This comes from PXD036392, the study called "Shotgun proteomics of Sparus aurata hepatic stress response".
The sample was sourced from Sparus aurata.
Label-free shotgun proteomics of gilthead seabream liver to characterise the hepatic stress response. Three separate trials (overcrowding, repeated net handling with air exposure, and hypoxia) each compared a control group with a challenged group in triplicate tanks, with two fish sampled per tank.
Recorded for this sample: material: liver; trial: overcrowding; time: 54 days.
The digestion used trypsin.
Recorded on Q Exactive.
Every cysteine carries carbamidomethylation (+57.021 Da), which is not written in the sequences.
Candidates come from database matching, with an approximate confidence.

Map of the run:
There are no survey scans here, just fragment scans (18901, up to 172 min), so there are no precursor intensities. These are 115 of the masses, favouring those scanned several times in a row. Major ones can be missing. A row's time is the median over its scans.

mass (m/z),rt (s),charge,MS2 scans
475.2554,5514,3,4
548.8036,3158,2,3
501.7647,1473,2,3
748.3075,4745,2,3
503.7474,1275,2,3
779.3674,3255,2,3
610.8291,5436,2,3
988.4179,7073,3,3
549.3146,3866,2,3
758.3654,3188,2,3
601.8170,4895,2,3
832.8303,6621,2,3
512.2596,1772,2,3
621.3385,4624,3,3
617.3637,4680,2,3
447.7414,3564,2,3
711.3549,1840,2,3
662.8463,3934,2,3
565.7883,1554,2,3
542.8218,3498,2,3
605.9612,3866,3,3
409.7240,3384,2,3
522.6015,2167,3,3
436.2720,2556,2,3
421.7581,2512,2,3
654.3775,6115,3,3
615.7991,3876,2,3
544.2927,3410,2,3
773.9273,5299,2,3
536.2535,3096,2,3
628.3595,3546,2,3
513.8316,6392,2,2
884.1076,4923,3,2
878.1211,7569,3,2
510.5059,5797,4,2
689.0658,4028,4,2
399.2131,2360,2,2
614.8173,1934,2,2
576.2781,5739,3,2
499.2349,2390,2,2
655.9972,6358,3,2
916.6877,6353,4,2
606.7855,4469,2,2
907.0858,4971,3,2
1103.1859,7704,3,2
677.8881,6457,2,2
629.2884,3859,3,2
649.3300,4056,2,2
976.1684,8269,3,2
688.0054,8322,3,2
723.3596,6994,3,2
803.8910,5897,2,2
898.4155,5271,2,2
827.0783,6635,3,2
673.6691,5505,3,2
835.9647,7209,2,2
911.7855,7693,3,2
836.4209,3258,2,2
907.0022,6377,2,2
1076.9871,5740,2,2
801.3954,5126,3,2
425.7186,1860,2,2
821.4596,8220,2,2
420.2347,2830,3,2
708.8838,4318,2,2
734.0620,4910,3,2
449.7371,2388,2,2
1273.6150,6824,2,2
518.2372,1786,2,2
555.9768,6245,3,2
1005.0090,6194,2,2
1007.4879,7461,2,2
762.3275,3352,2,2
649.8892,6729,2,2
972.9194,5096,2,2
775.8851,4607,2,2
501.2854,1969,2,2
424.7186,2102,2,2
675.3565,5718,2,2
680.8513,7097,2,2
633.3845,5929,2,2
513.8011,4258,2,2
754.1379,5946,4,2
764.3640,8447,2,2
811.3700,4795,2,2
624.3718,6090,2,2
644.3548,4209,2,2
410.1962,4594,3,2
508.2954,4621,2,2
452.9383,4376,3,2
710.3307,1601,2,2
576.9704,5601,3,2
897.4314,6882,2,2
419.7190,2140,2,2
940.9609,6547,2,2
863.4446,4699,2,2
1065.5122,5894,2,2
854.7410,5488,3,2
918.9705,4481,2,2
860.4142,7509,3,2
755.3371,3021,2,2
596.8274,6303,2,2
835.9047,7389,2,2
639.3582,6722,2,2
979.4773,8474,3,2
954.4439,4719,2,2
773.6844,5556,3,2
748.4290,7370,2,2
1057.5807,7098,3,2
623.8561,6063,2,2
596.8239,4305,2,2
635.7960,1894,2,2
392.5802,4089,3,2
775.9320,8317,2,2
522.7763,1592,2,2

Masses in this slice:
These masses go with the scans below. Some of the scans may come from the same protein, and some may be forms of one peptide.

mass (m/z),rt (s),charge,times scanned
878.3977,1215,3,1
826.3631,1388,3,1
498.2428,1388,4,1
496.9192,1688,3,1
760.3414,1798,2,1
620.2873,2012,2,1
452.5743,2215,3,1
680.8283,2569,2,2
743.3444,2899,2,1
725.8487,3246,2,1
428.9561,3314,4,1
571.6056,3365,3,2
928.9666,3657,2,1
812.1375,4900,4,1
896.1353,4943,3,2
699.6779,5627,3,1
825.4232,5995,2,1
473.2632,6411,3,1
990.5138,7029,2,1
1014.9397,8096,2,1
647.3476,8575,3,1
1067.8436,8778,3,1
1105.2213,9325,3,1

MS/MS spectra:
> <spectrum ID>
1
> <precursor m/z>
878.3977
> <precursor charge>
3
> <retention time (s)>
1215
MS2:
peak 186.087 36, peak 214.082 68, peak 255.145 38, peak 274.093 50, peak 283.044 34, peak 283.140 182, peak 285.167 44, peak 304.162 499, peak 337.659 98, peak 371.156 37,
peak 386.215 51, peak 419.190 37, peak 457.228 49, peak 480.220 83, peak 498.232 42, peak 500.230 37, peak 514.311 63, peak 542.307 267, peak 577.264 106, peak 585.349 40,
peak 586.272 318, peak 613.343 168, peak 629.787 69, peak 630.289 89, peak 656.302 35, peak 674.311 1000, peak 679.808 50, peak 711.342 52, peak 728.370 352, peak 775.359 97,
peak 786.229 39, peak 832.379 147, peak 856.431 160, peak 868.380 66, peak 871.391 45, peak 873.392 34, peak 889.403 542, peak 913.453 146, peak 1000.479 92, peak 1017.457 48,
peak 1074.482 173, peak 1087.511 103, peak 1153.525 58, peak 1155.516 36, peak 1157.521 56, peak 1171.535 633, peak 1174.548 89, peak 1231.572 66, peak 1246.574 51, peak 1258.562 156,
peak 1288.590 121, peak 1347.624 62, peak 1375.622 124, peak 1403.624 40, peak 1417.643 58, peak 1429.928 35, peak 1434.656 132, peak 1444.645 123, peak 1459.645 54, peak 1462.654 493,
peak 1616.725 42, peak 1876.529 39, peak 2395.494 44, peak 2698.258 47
Sequence: RQTGVADQGSSSGGSSPGQGGTPGTDER - 0.99
Marked peaks: int(QG) (186.087), int(PGQ) (283.140), b2 (285.167), y2 (304.162), y6^2 (337.659), int(PGTD) (371.156), b3 (386.215), y3 (419.190), b9^2 (457.228), int(PGQGGT) (498.232), y10-18^2 (500.230), a5 (514.311), b5 (542.307), y5 (577.264), a6 (585.349), y12^2 (586.272), b6 (613.343), y13^2 (629.787), y13^2+i (630.289), y6-18 (656.302), y6 (674.311), b15-17^2 (679.808), b7-17 (711.342), b7 (728.370), y7 (775.359), y8 (832.379), b8 (856.431), y9-18 (871.391), y9 (889.403), b9 (913.453), b10 (1000.479), y10 (1017.457), y11 (1074.482), b11 (1087.511), y12-18 (1153.525), b12-17 (1157.521), y12 (1171.535), b12 (1174.548), b13 (1231.572), y13 (1258.562), b14 (1288.590), a15 (1347.624), b15 (1375.622), a16 (1434.656), b16-18 (1444.645), y16 (1459.645), b16 (1462.654), b18 (1616.725)

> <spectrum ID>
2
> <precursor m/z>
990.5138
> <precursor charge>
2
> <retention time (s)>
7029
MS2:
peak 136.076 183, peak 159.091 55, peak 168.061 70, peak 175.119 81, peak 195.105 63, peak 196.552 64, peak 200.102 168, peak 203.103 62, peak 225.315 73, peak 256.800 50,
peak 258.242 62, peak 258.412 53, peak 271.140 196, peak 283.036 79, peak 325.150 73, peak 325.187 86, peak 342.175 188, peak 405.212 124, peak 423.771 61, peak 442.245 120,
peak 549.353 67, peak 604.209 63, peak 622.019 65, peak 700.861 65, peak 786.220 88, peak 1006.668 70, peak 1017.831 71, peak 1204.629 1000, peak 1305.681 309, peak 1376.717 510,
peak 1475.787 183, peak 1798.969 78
Sequence: AQAAYVATPGEVLAQSFTR - 0.90
Marked peaks: Imm-Y (136.076), y1 (175.119), b2 (200.102), b3 (271.140), b4-17 (325.150), b4 (342.175), int(AAYV) (405.212), y11 (1204.629), y12 (1305.681), y13 (1376.717), y14 (1475.787)

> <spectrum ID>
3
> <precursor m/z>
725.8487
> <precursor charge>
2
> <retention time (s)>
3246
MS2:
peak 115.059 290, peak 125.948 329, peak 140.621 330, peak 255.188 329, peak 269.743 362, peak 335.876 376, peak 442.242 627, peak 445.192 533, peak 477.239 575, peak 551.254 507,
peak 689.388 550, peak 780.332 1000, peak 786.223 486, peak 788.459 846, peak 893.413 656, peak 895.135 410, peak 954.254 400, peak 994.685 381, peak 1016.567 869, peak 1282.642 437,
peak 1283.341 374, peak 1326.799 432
Sequence: ISEDLLSENSESK - 0.90
Marked peaks: b4 (445.192), y7 (780.332), y8 (893.413)
Probable co-eluting peptide: GQIHDIVLVGGSTR (2+, m/z 726.40): y5 (477.239), b5 (551.254), y8 (788.459), y10 (1016.567)

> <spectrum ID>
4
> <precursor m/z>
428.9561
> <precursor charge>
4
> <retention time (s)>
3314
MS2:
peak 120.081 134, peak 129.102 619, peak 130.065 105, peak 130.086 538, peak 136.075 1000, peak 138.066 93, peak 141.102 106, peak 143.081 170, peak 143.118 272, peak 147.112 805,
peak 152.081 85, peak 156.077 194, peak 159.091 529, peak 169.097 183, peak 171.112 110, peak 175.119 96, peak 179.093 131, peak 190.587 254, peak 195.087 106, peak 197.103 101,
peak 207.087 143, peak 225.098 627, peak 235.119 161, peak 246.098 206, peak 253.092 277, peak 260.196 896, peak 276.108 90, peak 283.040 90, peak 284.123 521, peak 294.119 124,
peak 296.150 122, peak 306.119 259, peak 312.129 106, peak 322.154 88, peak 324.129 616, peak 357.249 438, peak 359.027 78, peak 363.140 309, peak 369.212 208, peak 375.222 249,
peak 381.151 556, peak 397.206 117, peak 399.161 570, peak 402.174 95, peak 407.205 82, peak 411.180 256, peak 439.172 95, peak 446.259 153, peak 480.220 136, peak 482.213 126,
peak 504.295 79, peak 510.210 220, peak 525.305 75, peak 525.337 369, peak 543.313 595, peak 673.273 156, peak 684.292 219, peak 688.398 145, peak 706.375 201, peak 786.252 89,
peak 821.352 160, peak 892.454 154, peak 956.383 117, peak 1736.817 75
Sequence: HSSSVADHWYPADLK - 0.99
Marked peaks: y1-18 (129.102), y1-17 (130.086), Imm-Y (136.075), int(PA-28) (141.102), int(VA-28) (143.118), y1 (147.112), Imm-W (159.091), int(PA) (169.097), int(VA) (171.112), a2 (197.103), b2-18 (207.087), b2 (225.098), int(DH) (253.092), y2 (260.196), int(PAD) (284.123), b3-18 (294.119), b3 (312.129), int(ADH) (324.129), y3 (375.222), b4-18 (381.151), int(PADL) (397.206), b4 (399.161), b8-18^2 (402.174), b8^2 (411.180), int(DHW) (439.172), y4 (446.259), b5-18 (480.220), int(ADHW) (510.210), y5-18 (525.305), y5 (543.313), b7 (684.292), y6 (706.375), b8 (821.352), y7 (892.454)

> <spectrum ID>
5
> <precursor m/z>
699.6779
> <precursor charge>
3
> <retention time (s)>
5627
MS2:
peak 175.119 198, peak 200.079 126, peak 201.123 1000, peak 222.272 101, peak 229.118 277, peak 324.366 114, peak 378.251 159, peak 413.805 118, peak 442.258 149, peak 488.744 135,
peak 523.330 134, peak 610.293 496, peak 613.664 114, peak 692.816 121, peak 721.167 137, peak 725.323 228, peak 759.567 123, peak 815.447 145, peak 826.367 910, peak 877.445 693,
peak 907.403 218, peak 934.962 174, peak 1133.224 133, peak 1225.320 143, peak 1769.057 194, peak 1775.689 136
Sequence: DLDPTRPVTYITDSNYAR - 0.90
Marked peaks: y1 (175.119), a2 (201.123), b2 (229.118), y5 (610.293), y6 (725.323), y7 (826.367), y15^2 (877.445), y16^2 (934.962)

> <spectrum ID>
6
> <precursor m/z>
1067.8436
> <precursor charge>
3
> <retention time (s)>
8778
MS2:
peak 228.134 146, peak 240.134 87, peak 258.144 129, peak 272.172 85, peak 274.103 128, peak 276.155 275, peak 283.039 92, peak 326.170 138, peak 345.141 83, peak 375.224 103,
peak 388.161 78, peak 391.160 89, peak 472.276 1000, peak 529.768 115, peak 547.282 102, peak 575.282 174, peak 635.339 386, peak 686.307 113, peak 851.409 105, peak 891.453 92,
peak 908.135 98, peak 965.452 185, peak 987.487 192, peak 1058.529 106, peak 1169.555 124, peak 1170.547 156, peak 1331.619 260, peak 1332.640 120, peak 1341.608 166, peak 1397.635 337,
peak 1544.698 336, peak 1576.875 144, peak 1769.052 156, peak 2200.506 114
Sequence: AFAGDIANQVASDAVQVFGGNGFNSEYPVEK - 0.90
Marked peaks: int(QV) (228.134), y2-18 (258.144), int(ASD) (274.103), y2 (276.155), int(PVE) (326.170), int(ASDA) (345.141), y3 (375.224), int(FAGD) (391.160), y4 (472.276), b6 (575.282), y5 (635.339), y7 (851.409), y8 (965.452), b10 (987.487), b11 (1058.529), y10 (1169.555), b14 (1331.619), y13 (1397.635), y14 (1544.698)

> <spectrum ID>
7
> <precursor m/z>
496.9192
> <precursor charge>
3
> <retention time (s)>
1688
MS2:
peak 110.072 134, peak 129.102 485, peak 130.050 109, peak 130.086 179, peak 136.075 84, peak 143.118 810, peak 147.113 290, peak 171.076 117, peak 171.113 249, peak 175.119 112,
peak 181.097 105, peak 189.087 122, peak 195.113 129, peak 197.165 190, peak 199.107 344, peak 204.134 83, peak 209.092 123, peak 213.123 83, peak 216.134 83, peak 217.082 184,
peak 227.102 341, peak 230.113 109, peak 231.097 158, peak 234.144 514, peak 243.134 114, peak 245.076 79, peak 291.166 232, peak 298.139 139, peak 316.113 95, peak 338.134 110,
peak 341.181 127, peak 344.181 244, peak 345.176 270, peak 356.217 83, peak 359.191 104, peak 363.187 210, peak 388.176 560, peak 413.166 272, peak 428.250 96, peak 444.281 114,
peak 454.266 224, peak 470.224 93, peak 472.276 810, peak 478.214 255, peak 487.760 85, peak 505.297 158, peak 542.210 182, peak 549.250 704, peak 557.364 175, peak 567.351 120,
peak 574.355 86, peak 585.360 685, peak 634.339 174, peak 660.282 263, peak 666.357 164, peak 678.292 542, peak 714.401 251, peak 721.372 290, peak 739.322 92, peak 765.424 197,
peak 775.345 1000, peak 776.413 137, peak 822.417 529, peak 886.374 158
Sequence: KTELIEPEADESK - 0.99
Marked peaks: y1-18 (129.102), y1-17 (130.086), y1 (147.113), int(ES-28) (189.087), int(EP-28) (199.107), int(EP-18) (209.092), b2-17 (213.123), y2-18 (216.134), int(ES) (217.082), int(EP) (227.102), y4-17^2 (231.097), y2 (234.144), int(EL) (243.134), int(DE) (245.076), int(PEA) (298.139), int(EAD) (316.113), b3-18 (341.181), int(TEL) (344.181), y3-18 (345.176), int(ELI) (356.217), b3 (359.191), y3 (363.187), y7^2 (388.176), int(PEAD) (413.166), a4 (444.281), b4-18 (454.266), b4 (472.276), y4 (478.214), int(PEADE) (542.210), y5 (549.250), a5 (557.364), b5-18 (567.351), b5 (585.360), y6-18 (660.282), y6 (678.292), b6 (714.401), y7 (775.345), y8-18 (886.374)

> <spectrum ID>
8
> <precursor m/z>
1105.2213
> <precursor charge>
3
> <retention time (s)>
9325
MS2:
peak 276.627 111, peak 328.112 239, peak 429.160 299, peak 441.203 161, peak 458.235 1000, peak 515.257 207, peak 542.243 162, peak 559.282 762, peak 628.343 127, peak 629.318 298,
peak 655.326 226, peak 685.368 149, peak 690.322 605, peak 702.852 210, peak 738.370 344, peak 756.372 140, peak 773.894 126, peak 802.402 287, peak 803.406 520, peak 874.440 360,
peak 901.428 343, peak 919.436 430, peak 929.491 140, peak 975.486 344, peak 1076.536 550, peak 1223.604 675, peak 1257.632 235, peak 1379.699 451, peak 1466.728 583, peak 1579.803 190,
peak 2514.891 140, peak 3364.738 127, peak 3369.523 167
Sequence: TPDDILTYPQLFAAGMLSGVFTTAIMTPGER - 0.95
Marked peaks: int(PDD) (328.112), b4 (429.160), y4-17 (441.203), y4 (458.235), b5 (542.243), y5 (559.282), int(PQLFAA) (628.343), b6 (655.326), y6 (690.322), b7-18 (738.370), b7 (756.372), y7 (803.406), y8 (874.440), b8-18 (901.428), b8 (919.436), y9 (975.486), y10 (1076.536), y11 (1223.604), b11 (1257.632), y13 (1379.699), y14 (1466.728), y15 (1579.803)

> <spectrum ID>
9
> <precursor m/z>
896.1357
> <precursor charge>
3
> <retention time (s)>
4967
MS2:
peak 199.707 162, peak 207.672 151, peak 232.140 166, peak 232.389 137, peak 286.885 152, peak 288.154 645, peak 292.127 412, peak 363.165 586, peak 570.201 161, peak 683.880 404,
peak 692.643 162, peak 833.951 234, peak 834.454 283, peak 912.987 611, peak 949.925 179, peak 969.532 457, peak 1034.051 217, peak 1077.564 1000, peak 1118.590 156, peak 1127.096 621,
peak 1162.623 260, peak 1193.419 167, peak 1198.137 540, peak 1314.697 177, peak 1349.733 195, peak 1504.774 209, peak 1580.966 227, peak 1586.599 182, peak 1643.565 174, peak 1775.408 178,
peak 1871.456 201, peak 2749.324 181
Sequence: YQAAVSELGTTQAPPTQAYRPPALR - 0.90
Marked peaks: b2 (292.127), b3 (363.165), y12^2 (683.880), y15^2 (833.951), y15^2+i (834.454), y17^2 (912.987), y18^2 (969.532), y19^2 (1034.051), y20^2 (1077.564), y21-17^2 (1118.590), y21^2 (1127.096), y22^2 (1162.623), y23^2 (1198.137), y12-17 (1349.733)

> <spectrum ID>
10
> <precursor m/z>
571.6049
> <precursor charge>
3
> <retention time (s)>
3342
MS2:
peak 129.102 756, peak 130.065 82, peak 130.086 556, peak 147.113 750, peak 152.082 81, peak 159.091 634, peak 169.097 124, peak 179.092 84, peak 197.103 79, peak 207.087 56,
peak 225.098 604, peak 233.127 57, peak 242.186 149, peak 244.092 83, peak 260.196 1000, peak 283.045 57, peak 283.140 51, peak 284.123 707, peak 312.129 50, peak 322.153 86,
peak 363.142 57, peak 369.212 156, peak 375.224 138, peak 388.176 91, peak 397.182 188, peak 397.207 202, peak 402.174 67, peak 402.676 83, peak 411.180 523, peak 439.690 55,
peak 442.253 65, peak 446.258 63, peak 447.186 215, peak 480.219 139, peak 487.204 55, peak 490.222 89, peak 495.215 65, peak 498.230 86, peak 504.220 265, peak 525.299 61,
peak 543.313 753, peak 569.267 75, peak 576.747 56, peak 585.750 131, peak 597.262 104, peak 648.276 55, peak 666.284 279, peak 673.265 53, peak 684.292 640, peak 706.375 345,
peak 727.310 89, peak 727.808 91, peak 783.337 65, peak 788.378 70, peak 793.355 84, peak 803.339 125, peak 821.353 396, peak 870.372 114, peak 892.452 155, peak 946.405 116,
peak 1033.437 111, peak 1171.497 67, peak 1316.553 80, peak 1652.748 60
The same neutral mass as scan 4, at another charge and at about the same time. Recurring here: scan 4's b8^2, y1, y2, y3, y4, y5, y6 and y7.
Sequence: HSSSVADHWYPADLK - 0.99
Marked peaks: y1-18 (129.102), y1-17 (130.086), y1 (147.113), Imm-W (159.091), int(PA) (169.097), a2 (197.103), b2-18 (207.087), b2 (225.098), y2-18 (242.186), y2 (260.196), int(PAD) (284.123), b3 (312.129), y3 (375.224), int(PADL) (397.207), b8-18^2 (402.174), b8^2 (411.180), y4 (446.258), int(YPAD) (447.186), b5-18 (480.219), int(HWY) (487.204), b9-18^2 (495.215), b5 (498.230), b9^2 (504.220), y5-18 (525.299), y5 (543.313), b6 (569.267), b10-18^2 (576.747), b10^2 (585.750), b7-18 (666.284), b7 (684.292), y6 (706.375), b13^2 (727.310), b13^2+i (727.808), y14^2 (788.378), a8 (793.355), b8-18 (803.339), b8 (821.353), y7 (892.452)

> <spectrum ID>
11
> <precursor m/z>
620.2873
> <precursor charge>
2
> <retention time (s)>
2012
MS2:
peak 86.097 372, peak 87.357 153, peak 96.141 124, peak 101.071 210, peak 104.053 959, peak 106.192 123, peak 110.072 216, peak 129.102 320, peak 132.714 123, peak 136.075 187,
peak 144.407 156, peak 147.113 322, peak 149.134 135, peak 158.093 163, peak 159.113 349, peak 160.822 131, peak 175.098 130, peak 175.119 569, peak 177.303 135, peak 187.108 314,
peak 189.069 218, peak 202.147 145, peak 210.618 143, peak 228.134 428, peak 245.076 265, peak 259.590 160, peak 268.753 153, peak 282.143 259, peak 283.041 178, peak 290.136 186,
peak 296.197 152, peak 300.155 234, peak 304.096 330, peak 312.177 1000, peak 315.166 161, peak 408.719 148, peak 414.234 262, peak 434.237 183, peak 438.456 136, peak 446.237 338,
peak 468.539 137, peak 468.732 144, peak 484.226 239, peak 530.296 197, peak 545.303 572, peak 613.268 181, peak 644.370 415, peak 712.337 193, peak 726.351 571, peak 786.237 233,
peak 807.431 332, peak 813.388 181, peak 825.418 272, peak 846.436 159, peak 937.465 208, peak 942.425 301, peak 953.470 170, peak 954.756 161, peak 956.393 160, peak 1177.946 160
Sequence: MGDEYVVNGQK - 0.99
Marked peaks: Imm-Q (101.071), Imm-M (104.053), y1-18 (129.102), Imm-Y (136.075), y1 (147.113), b2 (189.069), b3 (304.096), y3-17 (315.166), y4 (446.237), y5 (545.303), y6 (644.370), y7 (807.431)

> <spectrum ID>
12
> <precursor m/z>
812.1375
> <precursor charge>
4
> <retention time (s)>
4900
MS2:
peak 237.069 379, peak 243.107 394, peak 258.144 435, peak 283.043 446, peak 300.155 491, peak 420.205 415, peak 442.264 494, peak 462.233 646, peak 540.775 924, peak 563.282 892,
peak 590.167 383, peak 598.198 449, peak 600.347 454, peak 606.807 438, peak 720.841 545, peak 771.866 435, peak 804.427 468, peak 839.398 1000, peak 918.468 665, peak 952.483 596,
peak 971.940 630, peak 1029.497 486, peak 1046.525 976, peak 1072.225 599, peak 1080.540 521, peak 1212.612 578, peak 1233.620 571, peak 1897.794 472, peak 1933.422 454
Sequence: HRDTLTDIQTSGDTNTDAASVQNQLTWEK - 0.90
Marked peaks: int(QN) (243.107), y2-18 (258.144), b7^2 (420.205), y3 (462.233), b9^2 (540.775), y4 (563.282), b13^2 (720.841), y6 (804.427), b7 (839.398), y7 (918.468), b8 (952.483), b18^2 (971.940), y8-17 (1029.497), y8 (1046.525), b9 (1080.540)

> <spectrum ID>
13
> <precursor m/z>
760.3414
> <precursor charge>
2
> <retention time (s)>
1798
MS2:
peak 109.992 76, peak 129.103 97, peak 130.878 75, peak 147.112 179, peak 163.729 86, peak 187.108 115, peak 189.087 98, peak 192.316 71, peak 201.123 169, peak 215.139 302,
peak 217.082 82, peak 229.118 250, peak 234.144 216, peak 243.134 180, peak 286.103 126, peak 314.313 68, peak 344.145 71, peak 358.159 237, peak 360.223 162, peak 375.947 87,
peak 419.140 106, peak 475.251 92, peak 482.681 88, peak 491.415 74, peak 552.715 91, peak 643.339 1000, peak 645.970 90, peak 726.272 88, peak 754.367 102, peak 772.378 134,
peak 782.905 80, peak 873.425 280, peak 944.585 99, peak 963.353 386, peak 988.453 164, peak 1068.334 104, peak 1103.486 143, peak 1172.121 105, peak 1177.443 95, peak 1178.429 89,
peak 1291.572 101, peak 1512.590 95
Sequence: LDTSDDTEPADNVK - 0.99
Marked peaks: y1-18 (129.103), y1 (147.112), int(TS) (189.087), a2 (201.123), int(DT) (217.082), b2 (229.118), y3 (360.223), int(DTSD) (419.140), y4 (475.251), y6 (643.339), y7-18 (754.367), y7 (772.378), y8 (873.425), y9 (988.453), y10 (1103.486), y12 (1291.572)

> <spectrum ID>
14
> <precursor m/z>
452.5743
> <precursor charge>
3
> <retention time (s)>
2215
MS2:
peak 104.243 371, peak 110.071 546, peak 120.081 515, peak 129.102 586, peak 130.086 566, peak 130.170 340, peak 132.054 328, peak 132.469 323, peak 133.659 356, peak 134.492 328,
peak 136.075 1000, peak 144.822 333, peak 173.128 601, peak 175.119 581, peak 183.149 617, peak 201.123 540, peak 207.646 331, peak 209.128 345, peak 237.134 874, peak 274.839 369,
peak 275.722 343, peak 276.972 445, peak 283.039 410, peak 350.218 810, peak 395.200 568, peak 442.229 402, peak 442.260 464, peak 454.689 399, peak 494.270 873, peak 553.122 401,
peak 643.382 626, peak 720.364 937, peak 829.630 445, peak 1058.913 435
Sequence: VHLSAQPEVYGR - 0.99
Marked peaks: Imm-H (110.071), Imm-Y (136.075), y1 (175.119), b2 (237.134), b3 (350.218), y3 (395.200), y4 (494.270), y6 (720.364)

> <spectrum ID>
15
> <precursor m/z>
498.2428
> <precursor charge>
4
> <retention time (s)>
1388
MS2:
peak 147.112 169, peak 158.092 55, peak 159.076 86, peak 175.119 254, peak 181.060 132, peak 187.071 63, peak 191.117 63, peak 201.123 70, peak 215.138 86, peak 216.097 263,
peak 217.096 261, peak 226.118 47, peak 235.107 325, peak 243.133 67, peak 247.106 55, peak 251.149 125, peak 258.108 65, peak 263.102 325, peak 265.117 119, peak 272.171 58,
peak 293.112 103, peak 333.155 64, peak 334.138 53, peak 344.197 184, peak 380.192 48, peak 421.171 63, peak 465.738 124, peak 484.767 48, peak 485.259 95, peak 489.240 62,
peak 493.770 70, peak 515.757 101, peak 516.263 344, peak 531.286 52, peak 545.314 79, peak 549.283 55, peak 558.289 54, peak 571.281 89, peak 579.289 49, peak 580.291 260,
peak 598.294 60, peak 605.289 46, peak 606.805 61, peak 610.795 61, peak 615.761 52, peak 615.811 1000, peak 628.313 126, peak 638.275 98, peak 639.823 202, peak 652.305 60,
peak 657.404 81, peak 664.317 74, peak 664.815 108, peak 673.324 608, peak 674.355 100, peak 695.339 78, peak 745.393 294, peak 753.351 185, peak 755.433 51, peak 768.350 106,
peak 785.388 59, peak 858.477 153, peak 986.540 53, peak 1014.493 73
Sequence: LHEEEPPQNMRPGAAGEK - 0.90
Marked peaks: y1 (147.112), b2 (251.149), b3 (380.192), y10^2 (515.757), y12^2 (628.313), b5 (638.275)
Probable co-eluting peptide: SQYEQLAEQNRK (3+, m/z 498.58): b2 (216.097), y4 (545.314), y5 (674.355), y6 (745.393), y7 (858.477), y8 (986.540)

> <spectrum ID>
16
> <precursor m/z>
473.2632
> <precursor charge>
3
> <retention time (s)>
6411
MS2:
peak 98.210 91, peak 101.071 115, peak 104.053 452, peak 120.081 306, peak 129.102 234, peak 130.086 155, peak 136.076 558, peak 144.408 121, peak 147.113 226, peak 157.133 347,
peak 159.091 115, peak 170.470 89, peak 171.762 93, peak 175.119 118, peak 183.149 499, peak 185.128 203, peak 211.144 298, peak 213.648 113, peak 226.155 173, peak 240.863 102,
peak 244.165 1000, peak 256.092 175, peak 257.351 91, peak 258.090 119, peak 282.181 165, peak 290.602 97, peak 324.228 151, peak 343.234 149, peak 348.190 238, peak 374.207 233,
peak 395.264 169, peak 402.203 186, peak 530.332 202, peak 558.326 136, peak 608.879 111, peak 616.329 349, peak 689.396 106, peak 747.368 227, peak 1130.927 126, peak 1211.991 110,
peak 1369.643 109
Sequence: ALYPIIMGSEVPK - 0.99
Marked peaks: Imm-M (104.053), y1-18 (129.102), y1-17 (130.086), Imm-Y (136.076), y1 (147.113), a2 (157.133), int(PI-28) (183.149), b2 (185.128), int(PI) (211.144), y2-18 (226.155), y2 (244.165), int(PII) (324.228), y3 (343.234), b3 (348.190), int(LYP) (374.207), a5 (530.332), b5 (558.326), y6 (616.329), y7 (747.368)

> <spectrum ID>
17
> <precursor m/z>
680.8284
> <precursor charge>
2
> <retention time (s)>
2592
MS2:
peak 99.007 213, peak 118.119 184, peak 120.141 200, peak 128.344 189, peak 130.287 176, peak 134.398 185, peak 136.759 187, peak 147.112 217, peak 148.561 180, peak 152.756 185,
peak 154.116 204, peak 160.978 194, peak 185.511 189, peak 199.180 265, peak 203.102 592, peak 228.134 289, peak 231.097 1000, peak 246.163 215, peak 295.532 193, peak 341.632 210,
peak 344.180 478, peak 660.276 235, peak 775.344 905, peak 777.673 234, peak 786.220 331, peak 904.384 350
Relative to scan 7, this peptide measures about 128.09 Da lighter. Recurring here: scan 7's y1 and y7. Shifted by that mass: scan 7's b3 to 231.097 (b2 here), b4 to 344.180 (b3 here).
Sequence: TELIEPEADESK - 0.90
Marked peaks: y1 (147.112), a2 (203.102), b2 (231.097), b3 (344.180), y6-18 (660.276), y7 (775.344), y8 (904.384)

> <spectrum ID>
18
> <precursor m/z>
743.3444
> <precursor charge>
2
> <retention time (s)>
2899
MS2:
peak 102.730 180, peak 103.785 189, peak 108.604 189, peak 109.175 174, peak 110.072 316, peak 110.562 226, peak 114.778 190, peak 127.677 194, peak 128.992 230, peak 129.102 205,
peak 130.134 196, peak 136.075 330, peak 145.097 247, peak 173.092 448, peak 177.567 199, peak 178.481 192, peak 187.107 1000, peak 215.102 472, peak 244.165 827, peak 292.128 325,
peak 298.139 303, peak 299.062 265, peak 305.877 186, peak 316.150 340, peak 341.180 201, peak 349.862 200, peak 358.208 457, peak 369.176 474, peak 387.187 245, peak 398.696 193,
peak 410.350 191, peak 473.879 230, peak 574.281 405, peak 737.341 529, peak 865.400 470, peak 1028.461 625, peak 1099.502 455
Sequence: DVTAAYQYSENPK - 0.99
Marked peaks: y1-18 (129.102), Imm-Y (136.075), int(TA-28) (145.097), int(TA) (173.092), a2 (187.107), b2 (215.102), y2 (244.165), int(YQ) (292.128), b3-18 (298.139), b3 (316.150), y3-17 (341.180), y3 (358.208), y6^2 (369.176), b4 (387.187), y5 (574.281), y6 (737.341), y7 (865.400), y8 (1028.461), y9 (1099.502)

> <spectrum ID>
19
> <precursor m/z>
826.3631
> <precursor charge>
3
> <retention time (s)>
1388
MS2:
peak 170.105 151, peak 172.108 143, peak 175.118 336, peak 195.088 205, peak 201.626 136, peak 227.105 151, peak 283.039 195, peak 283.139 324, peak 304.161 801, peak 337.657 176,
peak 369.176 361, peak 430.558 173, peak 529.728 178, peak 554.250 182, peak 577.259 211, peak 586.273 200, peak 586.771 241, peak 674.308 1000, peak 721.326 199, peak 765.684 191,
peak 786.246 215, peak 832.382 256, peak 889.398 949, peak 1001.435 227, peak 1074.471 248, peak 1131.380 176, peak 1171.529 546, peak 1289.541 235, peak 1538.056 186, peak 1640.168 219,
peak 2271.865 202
Compared with scan 1, this peptide measures about 156.10 Da lighter. Recurring here: that scan's y5, y6, y6^2, y8, y9, y11, y12 and y12^2.
Sequence: QTGVADQGSSSGGSSPGQGGTPGTDER - 0.90
Marked peaks: y1 (175.118), int(PGQ) (283.139), y2 (304.161), y6^2 (337.657), b4-17 (369.176), b6-18 (554.250), y5 (577.259), y12^2 (586.273), y12^2+i (586.771), y6 (674.308), y16-18^2 (721.326), y8 (832.382), y9 (889.398), y11 (1074.471), y12 (1171.529), b15-17 (1289.541)

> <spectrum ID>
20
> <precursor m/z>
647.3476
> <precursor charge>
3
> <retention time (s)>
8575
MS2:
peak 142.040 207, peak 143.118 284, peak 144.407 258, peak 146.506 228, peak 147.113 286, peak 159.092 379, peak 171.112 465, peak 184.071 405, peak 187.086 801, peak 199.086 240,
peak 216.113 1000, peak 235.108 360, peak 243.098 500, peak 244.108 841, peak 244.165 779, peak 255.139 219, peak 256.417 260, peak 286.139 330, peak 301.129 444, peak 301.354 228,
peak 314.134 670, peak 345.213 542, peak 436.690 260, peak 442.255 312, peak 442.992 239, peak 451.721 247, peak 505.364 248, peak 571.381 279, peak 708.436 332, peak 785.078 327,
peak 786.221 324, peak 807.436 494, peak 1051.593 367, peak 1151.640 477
Sequence: GWGLDFLTENVHLITPK - 0.99
Marked peaks: y1 (147.113), Imm-W (159.092), a2 (216.113), b2 (244.108), y2 (244.165), int(GLD) (286.139), b3 (301.129), y3 (345.213), y5 (571.381), y6 (708.436), y10 (1151.640)

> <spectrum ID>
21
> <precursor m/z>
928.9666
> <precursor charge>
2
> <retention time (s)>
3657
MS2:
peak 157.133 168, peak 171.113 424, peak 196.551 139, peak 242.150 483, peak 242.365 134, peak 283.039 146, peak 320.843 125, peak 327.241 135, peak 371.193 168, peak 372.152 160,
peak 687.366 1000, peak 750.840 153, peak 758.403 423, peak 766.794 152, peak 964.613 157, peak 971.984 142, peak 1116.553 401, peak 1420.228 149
Sequence: AVAIEEQGDSVAPGGTLDK - 0.90
Marked peaks: b2 (171.113), b3 (242.150), y7 (687.366), y8 (758.403), y12 (1116.553)

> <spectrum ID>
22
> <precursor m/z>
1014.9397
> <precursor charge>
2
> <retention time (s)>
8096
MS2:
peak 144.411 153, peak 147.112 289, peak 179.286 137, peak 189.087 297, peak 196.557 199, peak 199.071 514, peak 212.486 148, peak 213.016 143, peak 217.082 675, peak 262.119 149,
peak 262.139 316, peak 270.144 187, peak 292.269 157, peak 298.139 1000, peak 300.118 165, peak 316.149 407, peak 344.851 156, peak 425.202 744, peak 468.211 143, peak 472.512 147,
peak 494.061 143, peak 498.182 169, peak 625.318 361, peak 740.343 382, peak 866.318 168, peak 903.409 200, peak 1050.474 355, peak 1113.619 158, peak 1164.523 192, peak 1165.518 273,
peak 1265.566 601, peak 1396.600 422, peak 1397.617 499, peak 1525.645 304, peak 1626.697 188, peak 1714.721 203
Sequence: DTVSTEMTNFYDTVYDK - 0.99
Marked peaks: y1 (147.112), a2 (189.087), b2-18 (199.071), b2 (217.082), int(NF) (262.119), y2 (262.139), b3-18 (298.139), b3 (316.149), y3 (425.202), y5 (625.318), y6 (740.343), y7 (903.409), y8 (1050.474), y9 (1164.523), y9+i (1165.518), y10 (1265.566), y11 (1396.600), y12 (1525.645), y13 (1626.697)

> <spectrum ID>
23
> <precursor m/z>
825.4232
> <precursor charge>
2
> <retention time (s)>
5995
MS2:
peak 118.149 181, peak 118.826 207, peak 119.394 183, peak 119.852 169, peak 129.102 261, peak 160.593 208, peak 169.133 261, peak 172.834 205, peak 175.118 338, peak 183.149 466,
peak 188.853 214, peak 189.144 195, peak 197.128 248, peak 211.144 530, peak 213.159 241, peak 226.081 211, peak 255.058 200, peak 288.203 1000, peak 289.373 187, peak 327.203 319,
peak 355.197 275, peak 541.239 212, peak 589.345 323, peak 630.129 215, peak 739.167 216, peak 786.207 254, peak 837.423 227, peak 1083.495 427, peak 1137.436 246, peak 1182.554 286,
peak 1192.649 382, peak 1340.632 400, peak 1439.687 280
Sequence: LPVSAVDDSYSLDIR - 0.90
Marked peaks: y1 (175.118), a2 (183.149), b2 (211.144), y2 (288.203), int(PVSA) (355.197), y9 (1083.495), y10 (1182.554), y12 (1340.632), y13 (1439.687)

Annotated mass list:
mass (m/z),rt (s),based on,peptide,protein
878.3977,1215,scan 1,RQTGVADQGSSSGGSSPGQGGTPGTDER,LARP1
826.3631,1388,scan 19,QTGVADQGSSSGGSSPGQGGTPGTDER,LARP1
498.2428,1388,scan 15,LHEEEPPQNMRPGAAGEK,EIF2A
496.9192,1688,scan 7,KTELIEPEADESK,SERBP1
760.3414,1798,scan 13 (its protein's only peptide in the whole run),LDTSDDTEPADNVK,BCO2 (rests on one peptide)
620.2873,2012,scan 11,MGDEYVVNGQK,ACADM
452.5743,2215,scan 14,VHLSAQPEVYGR,PLXNB2
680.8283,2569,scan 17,TELIEPEADESK,SERBP1
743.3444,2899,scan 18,DVTAAYQYSENPK,PLXNB2
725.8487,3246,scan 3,ISEDLLSENSESK,UGGT2
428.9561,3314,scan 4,HSSSVADHWYPADLK,gstt1a
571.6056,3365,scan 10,HSSSVADHWYPADLK,gstt1a
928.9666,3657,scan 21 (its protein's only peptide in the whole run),AVAIEEQGDSVAPGGTLDK,saga (rests on one peptide)
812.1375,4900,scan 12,HRDTLTDIQTSGDTNTDAASVQNQLTWEK,ARSD
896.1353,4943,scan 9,YQAAVSELGTTQAPPTQAYRPPALR,EIF2A
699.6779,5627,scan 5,DLDPTRPVTYITDSNYAR,GUSB
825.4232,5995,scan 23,LPVSAVDDSYSLDIR,UGGT2
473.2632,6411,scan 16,ALYPIIMGSEVPK,gstt1a
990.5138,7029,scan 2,AQAAYVATPGEVLAQSFTR,PLXNB2
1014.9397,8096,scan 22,DTVSTEMTNFYDTVYDK,CD81
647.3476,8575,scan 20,GWGLDFLTENVHLITPK,thiopurine S-methyltransferase (A0A671VXK9)
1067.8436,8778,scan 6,AFAGDIANQVASDAVQVFGGNGFNSEYPVEK,ACADM
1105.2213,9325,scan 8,TPDDILTYPQLFAAGMLSGVFTTAIMTPGER,SLC25A20

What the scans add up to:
- Scans 1 and 19: 2 peptides of La ribonucleoprotein 1, translational regulator (LARP1, A0A671Y6Q2). These scans cover residues 41-68 of its 1107 residues.
- Scans 2, 14 and 18: 3 peptides of Plexin b2a, tandem duplicate 1 (PLXNB2, A0A671Y1Q8). These scans cover residues 279-297, 439-450 and 1014-1026 of its 1867 residues.
- Scans 3 and 23: 2 peptides of UDP-glucose glycoprotein glucosyltransferase 2 (UGGT2, A0A671VZ49). These scans cover residues 362-376 and 1138-1150 of its 1478 residues.
- Scans 4, 10 and 16: 2 peptides of glutathione transferase (gstt1a, A0A671X715). These scans cover residues 116-130 and 158-170 of its 282 residues.
- Scans 6 and 11: 2 peptides of Medium-chain specific acyl-CoA dehydrogenase, mitochondrial (ACADM, A0A671WIF2). These scans cover residues 200-210 and 380-410 of its 442 residues.
- Scans 7 and 17: 2 peptides of SERPINE1 mRNA binding protein 1a (SERBP1, A0A671W122). These scans cover residues 303-315 of its 406 residues.
- Scans 9 and 15: 2 peptides of Eukaryotic translation initiation factor 2A (EIF2A, A0A671TG11). These scans cover residues 165-189 and 199-216 of its 299 residues.